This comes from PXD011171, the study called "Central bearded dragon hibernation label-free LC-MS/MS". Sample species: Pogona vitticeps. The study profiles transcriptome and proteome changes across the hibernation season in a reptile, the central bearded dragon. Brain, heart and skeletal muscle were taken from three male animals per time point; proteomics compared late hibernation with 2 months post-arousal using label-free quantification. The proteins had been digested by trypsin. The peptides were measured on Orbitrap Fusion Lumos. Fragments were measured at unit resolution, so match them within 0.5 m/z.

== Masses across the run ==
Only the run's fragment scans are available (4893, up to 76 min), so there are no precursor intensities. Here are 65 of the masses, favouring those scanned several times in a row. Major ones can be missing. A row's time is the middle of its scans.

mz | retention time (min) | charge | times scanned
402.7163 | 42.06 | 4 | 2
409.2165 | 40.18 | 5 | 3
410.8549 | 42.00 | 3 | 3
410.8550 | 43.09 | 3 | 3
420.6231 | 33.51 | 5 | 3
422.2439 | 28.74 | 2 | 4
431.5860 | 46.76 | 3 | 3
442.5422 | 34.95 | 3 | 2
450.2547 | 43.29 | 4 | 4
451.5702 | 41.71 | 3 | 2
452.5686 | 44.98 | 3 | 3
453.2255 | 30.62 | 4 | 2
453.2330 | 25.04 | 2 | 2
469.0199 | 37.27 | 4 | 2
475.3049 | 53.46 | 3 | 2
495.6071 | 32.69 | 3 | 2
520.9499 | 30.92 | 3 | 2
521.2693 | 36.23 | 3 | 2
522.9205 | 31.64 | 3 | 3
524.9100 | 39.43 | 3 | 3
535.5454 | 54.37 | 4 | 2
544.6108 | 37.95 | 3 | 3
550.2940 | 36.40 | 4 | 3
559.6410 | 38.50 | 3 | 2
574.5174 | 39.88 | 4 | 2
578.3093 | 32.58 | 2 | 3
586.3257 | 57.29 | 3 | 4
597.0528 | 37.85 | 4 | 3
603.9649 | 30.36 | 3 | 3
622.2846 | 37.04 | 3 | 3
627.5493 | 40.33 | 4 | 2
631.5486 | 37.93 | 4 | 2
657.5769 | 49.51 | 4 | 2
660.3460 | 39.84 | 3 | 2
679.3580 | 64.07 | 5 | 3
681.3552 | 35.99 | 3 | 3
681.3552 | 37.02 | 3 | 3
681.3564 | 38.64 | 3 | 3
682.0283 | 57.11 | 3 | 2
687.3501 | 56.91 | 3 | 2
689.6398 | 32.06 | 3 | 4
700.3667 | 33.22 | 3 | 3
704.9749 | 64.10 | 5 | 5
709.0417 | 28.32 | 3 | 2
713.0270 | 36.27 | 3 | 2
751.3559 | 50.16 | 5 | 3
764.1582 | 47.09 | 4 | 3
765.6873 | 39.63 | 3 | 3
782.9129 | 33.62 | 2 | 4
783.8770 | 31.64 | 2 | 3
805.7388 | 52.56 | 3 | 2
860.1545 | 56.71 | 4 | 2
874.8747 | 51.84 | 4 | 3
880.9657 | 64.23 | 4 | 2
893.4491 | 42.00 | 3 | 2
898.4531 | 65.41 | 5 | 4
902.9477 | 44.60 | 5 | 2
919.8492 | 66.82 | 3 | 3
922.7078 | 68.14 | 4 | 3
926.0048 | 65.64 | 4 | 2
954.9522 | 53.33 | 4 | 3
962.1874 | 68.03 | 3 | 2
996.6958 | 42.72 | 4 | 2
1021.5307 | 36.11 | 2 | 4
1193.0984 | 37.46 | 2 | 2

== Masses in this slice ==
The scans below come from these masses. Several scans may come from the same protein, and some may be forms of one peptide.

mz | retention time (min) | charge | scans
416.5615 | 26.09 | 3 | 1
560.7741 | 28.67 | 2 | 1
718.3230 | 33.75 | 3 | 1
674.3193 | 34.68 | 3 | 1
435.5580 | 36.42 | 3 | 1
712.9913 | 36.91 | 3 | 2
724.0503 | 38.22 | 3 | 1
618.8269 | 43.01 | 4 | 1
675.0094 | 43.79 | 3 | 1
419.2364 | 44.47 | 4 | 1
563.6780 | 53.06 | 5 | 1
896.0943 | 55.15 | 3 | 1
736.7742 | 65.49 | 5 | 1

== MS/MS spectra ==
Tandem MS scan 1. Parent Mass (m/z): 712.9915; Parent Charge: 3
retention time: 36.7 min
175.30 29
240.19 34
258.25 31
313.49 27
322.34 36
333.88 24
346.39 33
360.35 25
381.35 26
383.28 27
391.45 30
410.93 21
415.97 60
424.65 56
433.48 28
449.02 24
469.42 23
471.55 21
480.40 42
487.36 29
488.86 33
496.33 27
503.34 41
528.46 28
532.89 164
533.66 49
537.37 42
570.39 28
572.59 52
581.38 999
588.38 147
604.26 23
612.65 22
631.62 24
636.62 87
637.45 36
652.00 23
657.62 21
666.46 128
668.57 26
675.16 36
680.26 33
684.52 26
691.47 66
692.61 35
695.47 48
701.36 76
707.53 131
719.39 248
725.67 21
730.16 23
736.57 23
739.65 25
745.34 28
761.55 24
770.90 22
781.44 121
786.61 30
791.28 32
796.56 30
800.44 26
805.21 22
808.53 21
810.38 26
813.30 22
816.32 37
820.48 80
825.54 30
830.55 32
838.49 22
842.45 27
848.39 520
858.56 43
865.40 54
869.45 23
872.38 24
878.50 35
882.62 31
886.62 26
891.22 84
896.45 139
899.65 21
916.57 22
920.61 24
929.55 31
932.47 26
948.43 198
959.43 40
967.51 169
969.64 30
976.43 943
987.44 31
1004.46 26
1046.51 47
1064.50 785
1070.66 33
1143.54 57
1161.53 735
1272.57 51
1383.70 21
Annotated peaks:
* 503.34 = y4
* 666.46 = y5
* 781.44 = y6
* 896.45 = y7
* 967.51 = y8
* 1064.50 = y9
* 532.89 = y9++
* 1161.53 = y10
* 581.38 = y10++
* 487.36 = b4
* 588.38 = b5
* 719.39 = b6
* 848.39 = b7
* 976.43 = b8
* 537.37 = b9++
* 636.62 = y11-H2O++
* 959.43 = b8-NH3
* 948.43 = a8
Possible sequences:
1. SRENTMEQPPADDYAKER: 99%

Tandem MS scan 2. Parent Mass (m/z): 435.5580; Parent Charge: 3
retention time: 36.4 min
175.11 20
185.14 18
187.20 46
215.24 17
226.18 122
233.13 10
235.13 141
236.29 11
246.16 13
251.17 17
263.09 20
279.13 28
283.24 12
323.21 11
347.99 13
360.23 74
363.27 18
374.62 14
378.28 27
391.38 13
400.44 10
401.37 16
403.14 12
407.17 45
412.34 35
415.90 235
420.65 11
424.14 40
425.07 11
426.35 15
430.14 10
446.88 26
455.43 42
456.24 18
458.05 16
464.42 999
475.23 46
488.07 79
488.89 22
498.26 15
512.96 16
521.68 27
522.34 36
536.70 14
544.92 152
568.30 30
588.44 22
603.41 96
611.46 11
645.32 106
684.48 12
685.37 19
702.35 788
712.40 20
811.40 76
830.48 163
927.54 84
Annotated peaks:
* 175.11 = y1
* 588.44 = y5
* 645.32 = y6
* 702.35 = y7
* 927.54 = y9
* 464.42 = y9++
* 378.28 = b3
* 455.43 = y9-H2O++
* 235.13 = a2
* 415.90 = y8++ or b8++
* 603.41 = b5 or y11++
* 830.48 = y8 or b8
Possible sequences:
1. VYDPKGGLDNAR: 99%

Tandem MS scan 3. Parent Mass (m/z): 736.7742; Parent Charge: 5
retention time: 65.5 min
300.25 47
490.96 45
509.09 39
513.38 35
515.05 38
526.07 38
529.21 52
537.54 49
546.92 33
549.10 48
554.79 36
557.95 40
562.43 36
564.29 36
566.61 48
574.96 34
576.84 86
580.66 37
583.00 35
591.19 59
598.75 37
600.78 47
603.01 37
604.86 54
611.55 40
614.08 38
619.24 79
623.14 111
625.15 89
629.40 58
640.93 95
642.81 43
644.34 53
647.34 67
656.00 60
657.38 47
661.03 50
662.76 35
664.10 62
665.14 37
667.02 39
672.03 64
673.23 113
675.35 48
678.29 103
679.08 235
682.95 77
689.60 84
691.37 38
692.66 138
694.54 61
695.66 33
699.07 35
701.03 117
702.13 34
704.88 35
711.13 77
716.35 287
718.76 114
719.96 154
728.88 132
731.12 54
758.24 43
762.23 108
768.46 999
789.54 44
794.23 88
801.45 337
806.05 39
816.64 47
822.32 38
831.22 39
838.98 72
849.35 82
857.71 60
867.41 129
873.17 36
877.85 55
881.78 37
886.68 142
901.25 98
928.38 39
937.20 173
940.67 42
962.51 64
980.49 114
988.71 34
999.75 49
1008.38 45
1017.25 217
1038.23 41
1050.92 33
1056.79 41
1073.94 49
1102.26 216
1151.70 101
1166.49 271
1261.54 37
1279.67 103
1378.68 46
Annotated peaks: none
Possible sequences: no confident match

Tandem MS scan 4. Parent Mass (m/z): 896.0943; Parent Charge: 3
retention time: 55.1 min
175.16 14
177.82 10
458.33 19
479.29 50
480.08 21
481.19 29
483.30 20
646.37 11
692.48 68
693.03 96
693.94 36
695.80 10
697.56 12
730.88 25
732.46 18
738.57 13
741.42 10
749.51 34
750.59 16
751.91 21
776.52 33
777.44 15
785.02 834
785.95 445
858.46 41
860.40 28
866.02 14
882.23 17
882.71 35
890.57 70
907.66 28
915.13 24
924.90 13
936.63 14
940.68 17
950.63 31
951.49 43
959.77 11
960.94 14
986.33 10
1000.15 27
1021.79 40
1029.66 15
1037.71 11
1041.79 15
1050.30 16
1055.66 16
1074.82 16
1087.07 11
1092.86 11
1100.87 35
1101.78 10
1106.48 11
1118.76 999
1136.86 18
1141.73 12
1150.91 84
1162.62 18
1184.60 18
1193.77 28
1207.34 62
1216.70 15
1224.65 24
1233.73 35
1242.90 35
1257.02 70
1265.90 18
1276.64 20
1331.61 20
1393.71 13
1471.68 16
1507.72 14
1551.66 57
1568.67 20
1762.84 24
Annotated peaks:
* 858.46 = y8
* 1118.76 = y10
* 1762.84 = y16
* 692.48 = y18+++
* 730.88 = y19+++
* 1568.67 = b13
* 785.02 = b13++
* 915.13 = b15++
* 950.63 = b16++
* 1000.15 = b17++
* 1150.91 = b20++
* 1207.34 = b21++
* 1257.02 = b22++
* 1100.87 = y10-H2O
* 1224.65 = y21-H2O++
* 479.29 = b4-H2O
* 907.66 = b7-NH3
* 1276.64 = b11-NH3
* 1551.66 = b13-NH3
* 1101.78 = y10-H2O iso1
Possible sequences:
1. GYFEDRRPSANC(+57.02)DPYAVTEALVR: 99%

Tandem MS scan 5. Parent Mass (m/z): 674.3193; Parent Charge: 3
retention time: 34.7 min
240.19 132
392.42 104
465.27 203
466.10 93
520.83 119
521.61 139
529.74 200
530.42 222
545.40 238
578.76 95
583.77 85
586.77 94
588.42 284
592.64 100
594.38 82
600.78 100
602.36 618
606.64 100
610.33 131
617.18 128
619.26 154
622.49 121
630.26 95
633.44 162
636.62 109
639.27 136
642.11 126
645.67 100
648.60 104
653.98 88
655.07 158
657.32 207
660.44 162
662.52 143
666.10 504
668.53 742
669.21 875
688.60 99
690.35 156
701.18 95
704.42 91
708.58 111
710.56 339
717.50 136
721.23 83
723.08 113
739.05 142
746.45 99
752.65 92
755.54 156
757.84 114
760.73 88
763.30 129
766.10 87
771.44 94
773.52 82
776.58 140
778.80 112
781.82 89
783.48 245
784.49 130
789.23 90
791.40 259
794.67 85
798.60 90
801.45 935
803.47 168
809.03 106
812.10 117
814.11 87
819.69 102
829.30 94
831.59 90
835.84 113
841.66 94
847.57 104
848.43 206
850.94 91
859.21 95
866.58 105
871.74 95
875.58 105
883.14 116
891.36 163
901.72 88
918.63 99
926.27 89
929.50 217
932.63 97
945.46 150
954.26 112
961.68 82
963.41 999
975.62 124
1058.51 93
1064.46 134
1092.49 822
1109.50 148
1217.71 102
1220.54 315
Annotated peaks:
* 545.40 = y4
* 602.36 = y5
* 801.45 = y7
* 929.50 = y8
* 1058.51 = y9
* 529.74 = y9++
* 781.82 = y15++
* 690.35 = b7
* 791.40 = b8
* 848.43 = b9
* 963.41 = b10
* 1092.49 = b11
* 1220.54 = b12
* 710.56 = b14++
* 739.05 = b15++
* 783.48 = y7-H2O
* 945.46 = b10-H2O
* 666.10 = y12++ or b13-H2O++
* 668.53 = p-H2O+++
* 784.49 = y7-H2O iso1
Possible sequences:
1. RSQSSSGTGDEKQAGPWSR: 99%

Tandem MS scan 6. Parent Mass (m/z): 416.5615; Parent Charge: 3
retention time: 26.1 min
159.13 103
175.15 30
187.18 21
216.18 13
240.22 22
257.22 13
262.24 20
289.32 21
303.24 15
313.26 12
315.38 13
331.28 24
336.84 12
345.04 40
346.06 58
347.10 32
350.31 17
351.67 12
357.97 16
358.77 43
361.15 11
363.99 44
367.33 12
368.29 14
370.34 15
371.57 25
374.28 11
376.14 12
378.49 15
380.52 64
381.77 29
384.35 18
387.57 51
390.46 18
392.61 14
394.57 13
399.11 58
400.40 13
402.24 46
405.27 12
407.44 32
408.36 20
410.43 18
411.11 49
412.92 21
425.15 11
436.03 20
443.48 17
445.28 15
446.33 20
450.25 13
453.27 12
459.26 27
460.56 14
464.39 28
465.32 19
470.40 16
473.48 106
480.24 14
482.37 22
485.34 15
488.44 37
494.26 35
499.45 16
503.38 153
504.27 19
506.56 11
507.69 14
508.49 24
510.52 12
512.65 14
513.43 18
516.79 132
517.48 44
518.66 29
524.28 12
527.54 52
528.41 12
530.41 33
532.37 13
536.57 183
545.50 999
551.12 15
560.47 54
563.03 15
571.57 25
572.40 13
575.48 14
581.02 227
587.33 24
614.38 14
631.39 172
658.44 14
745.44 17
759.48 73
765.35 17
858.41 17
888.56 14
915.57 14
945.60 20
Annotated peaks:
* 175.15 = y1
* 402.24 = y3
* 503.38 = y4
* 631.39 = y5
* 759.48 = y6
* 473.48 = y8++
* 516.79 = y9++
* 545.50 = y10++
* 581.02 = y11++
* 159.13 = b2
* 504.27 = y4 iso1
Possible sequences:
1. SAGSGEKKTLNR: 99%

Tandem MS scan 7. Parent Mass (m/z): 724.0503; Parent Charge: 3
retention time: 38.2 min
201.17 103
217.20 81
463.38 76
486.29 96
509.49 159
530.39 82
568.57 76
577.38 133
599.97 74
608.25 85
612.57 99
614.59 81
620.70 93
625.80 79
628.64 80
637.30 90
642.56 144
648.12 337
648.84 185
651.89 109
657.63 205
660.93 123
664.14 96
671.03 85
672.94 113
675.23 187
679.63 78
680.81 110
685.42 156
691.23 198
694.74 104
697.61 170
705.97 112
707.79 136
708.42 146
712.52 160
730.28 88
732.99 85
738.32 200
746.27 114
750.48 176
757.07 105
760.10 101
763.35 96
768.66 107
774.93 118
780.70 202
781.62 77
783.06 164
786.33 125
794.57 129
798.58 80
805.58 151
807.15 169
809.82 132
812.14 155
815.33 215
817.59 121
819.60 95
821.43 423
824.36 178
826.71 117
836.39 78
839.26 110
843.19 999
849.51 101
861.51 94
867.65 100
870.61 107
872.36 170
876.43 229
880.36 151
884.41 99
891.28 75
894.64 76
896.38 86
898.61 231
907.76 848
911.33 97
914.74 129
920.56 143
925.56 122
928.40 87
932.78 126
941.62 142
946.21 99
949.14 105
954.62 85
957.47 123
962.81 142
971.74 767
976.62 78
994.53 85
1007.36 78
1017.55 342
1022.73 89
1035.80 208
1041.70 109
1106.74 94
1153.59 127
Annotated peaks:
* 530.39 = y4
* 821.43 = y6
* 920.56 = y7
* 1017.55 = y8
* 750.48 = y12++
* 843.19 = y14++
* 907.76 = y15++
* 971.74 = y16++
* 648.12 = y16+++
* 486.29 = b4
* 1153.59 = b10
* 577.38 = b10++
* 625.80 = b11++
* 757.07 = b13++
* 941.62 = b16++
* 568.57 = b10-H2O++
* 201.17 = a2
Possible sequences:
1. VEKEGQRPTQPVYQIQNR: 99%

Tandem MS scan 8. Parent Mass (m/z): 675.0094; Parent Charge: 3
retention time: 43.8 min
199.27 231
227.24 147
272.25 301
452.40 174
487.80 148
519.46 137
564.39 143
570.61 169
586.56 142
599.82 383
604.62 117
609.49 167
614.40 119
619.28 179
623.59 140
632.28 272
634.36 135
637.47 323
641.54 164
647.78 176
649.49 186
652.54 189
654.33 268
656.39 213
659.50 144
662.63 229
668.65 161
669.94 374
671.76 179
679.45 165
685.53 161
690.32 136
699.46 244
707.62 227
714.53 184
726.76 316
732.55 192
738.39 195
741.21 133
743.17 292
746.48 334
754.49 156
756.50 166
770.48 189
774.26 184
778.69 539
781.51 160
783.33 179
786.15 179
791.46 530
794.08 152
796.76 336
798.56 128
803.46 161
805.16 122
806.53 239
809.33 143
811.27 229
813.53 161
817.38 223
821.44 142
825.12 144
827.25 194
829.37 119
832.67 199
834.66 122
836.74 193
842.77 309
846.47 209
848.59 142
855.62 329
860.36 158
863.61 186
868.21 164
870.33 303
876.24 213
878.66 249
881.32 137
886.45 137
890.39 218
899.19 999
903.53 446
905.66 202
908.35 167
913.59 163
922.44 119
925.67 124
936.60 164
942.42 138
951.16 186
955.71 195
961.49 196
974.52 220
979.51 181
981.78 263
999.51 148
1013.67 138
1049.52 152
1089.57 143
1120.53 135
Annotated peaks:
* 272.25 = y2
* 564.39 = y4
* 806.53 = y6
* 903.53 = y7
* 974.52 = y8
* 1089.57 = y9
* 662.63 = y11++
* 726.76 = y12++
* 791.46 = y13++
* 855.62 = y14++
* 899.19 = y15++
* 599.82 = y15+++
* 955.71 = y16++
* 637.47 = y16+++
* 227.24 = b2
* 1049.52 = b9
* 1120.53 = b10
* 609.49 = b11++
* 199.27 = a2
Possible sequences:
1. LLSKEESFDAPKNYEPR: 99%

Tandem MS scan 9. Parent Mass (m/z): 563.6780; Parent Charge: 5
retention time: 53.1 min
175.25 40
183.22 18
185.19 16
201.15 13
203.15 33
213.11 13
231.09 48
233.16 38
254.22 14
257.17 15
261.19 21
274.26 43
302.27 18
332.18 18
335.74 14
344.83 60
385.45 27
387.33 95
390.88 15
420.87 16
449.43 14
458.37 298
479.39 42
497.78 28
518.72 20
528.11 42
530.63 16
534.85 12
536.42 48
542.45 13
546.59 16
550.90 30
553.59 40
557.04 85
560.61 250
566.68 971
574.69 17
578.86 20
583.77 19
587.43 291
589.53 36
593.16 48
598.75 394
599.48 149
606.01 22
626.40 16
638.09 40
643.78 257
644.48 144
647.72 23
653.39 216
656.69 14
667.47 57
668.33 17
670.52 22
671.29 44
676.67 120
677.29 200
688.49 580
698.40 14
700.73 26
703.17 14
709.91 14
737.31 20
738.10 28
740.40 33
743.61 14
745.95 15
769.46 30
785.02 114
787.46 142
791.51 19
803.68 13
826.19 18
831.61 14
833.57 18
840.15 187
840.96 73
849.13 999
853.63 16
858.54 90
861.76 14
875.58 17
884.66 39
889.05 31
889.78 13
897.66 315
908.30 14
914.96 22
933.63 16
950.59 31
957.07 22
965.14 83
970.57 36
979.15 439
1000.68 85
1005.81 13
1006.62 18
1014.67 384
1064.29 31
Against scan 4, this peptide measures about 128.09 Da heavier. The peaks in common include scan 4's y8. Moved by the same mass, divided by the ion's charge: that scan's b13++ to 849.13 (b14++ here), b15++ to 979.15 (b16++ here), b16++ to 1014.67 (b17++ here), b17++ to 1064.29 (b18++ here).
Annotated peaks:
* 274.26 = y2
* 387.33 = y3
* 458.37 = y4
* 587.43 = y5
* 688.49 = y6
* 344.83 = y6++
* 787.46 = y7
* 858.54 = y8
* 740.40 = b6
* 849.13 = b14++
* 566.68 = b14+++
* 897.66 = b15++
* 598.75 = b15+++
* 979.15 = b16++
* 653.39 = b16+++
* 1014.67 = b17++
* 676.67 = b17+++
* 1064.29 = b18++
* 670.52 = y6-H2O
* 769.46 = y7-H2O
* 840.15 = b14-H2O++
Possible sequences:
1. KGYFEDRRPSANC(+57.02)DPYAVTEALVR: 99%

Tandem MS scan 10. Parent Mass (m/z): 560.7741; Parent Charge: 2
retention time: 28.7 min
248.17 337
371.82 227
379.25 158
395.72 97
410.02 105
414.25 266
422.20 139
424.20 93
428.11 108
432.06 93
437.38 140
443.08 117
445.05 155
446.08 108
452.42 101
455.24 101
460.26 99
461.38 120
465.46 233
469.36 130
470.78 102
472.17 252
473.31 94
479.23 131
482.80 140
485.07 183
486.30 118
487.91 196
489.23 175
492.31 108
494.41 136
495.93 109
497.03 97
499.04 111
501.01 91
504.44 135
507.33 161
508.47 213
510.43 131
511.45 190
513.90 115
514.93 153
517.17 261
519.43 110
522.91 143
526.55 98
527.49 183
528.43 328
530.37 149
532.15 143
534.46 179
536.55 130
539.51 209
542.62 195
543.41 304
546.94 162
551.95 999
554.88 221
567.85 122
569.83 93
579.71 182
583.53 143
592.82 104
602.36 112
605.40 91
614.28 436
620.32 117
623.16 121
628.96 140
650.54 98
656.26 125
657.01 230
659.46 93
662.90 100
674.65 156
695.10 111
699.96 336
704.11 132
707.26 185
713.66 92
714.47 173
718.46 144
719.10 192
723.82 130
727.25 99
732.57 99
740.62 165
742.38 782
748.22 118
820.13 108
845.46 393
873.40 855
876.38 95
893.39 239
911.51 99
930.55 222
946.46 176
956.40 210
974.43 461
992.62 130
Annotated peaks:
* 248.17 = y2
* 379.25 = y3
* 507.33 = y4
* 707.26 = y6
* 893.39 = y8
* 414.25 = b4
* 614.28 = b6
* 742.38 = b7
* 873.40 = b8
* 974.43 = b9
* 489.23 = y4-H2O
* 956.40 = b9-H2O
* 551.95 = p-H2O++
Possible sequences:
1. ARADAEQMTK: 99%

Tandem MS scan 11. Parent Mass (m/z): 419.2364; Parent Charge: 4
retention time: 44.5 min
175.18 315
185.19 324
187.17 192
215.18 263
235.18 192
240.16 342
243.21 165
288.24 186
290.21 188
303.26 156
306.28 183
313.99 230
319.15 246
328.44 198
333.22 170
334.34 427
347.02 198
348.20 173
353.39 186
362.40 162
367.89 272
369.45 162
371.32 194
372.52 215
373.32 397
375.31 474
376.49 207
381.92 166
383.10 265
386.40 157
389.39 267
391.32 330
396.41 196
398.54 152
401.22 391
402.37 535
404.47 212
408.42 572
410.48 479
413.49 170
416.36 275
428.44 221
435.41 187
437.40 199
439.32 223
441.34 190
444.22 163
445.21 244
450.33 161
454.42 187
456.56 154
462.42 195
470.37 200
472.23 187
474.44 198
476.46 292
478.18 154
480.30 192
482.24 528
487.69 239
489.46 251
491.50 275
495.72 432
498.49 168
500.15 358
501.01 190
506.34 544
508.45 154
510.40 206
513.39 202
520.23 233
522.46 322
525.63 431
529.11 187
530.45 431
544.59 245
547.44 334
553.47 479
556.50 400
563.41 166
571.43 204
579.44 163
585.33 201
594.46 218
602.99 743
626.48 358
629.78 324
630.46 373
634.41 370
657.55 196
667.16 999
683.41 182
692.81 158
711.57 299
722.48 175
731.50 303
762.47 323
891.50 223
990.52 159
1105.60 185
Annotated peaks:
* 175.18 = y1
* 288.24 = y2
* 375.31 = y3
* 506.34 = y4
* 634.41 = y5
* 762.47 = y6
* 891.50 = y7
* 990.52 = y8
* 495.72 = y8++
* 1105.60 = y9
* 553.47 = y9++
* 602.99 = y10++
* 402.37 = y10+++
* 667.16 = y11++
* 731.50 = y12++
* 470.37 = b4
* 185.19 = a2
Possible sequences:
1. VLEKVDVEQKMSIR: 99%

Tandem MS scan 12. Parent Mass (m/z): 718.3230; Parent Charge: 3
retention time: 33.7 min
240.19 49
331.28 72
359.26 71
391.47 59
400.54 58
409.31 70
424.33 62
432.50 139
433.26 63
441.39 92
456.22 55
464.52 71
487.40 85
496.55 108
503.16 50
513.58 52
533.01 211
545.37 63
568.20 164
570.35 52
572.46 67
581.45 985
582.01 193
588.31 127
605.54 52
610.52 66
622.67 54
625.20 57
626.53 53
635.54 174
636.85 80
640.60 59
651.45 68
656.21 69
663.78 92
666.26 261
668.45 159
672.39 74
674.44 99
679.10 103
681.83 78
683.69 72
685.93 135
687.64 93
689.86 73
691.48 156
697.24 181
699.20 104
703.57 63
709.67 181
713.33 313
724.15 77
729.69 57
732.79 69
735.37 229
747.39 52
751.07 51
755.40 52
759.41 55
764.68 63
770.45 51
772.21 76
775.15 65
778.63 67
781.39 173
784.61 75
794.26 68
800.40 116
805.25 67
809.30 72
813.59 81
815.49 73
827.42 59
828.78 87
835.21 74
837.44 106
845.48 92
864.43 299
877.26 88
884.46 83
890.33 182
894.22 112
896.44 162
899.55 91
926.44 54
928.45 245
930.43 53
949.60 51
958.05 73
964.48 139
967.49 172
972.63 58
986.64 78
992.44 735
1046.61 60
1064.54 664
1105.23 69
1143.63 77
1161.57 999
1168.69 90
Compared with scan 1, the neutral mass is about 15.99 Da heavier. Shared peaks include scan 1's y5, y6, y7, y8, y9, y9++, y10 and y10++. Shifted by that mass, divided by the ion's charge: scan 1's b6 to 735.37, b7 to 864.43, b8 to 992.44, b9++ to 545.37.
Annotated peaks:
* 666.26 = y5
* 781.39 = y6
* 896.44 = y7
* 967.49 = y8
* 1064.54 = y9
* 533.01 = y9++
* 1161.57 = y10
* 581.45 = y10++
* 487.40 = b4
* 588.31 = b5
* 735.37 = b6
* 864.43 = b7
* 992.44 = b8
* 545.37 = b9++
* 964.48 = a8
Possible sequences:
1. SRENTM(+15.99)EQPPADDYAKER: 99%

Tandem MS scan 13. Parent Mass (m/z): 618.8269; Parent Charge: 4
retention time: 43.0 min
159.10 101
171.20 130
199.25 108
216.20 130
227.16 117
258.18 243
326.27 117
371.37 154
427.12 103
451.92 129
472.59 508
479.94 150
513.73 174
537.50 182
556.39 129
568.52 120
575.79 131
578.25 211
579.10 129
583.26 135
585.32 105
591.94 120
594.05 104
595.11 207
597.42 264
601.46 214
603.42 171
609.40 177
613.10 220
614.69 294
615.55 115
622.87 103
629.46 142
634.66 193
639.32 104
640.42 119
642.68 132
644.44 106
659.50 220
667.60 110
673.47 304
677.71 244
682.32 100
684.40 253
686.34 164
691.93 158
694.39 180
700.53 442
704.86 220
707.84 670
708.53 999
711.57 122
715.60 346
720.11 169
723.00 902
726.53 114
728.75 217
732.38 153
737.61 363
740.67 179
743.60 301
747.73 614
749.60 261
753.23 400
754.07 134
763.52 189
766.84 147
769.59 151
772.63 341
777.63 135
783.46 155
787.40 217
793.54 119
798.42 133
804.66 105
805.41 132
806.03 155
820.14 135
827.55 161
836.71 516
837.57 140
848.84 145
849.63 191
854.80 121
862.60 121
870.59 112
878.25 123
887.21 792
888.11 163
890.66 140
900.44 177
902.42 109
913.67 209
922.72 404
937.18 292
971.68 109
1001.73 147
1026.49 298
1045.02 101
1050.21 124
Annotated peaks: none
Possible sequences: unassigned

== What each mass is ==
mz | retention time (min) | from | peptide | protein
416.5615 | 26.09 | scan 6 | SAGSGEKKTLNR | MYEF2
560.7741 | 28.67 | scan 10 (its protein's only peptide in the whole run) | ARADAEQMTK | FLOT1 (rests on one peptide)
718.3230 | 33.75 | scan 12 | SRENTM(+15.99)EQPPADDYAKER | DARS1
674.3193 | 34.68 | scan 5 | RSQSSSGTGDEKQAGPWSR | PSMD2
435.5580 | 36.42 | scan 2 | VYDPKGGLDNAR | GLUL
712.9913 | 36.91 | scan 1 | SRENTMEQPPADDYAKER | DARS1
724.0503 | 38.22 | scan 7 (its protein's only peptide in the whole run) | VEKEGQRPTQPVYQIQNR | SMG9 (rests on one peptide)
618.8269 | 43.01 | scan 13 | not assigned | -
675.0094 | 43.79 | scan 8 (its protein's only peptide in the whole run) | LLSKEESFDAPKNYEPR | TJP2 (rests on one peptide)
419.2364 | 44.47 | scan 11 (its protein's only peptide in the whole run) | VLEKVDVEQKMSIR | CHP1 (rests on one peptide)
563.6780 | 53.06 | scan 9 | KGYFEDRRPSANC(+57.02)DPYAVTEALVR | GLUL
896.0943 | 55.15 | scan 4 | GYFEDRRPSANC(+57.02)DPYAVTEALVR | GLUL
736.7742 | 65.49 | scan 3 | not assigned | -

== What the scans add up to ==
- Scans 2, 4 and 9: 3 peptides of Glutamine synthetase (GLUL, A0A6J0TCX9). These scans cover residues 287-298 and 334-357 of its 373 residues.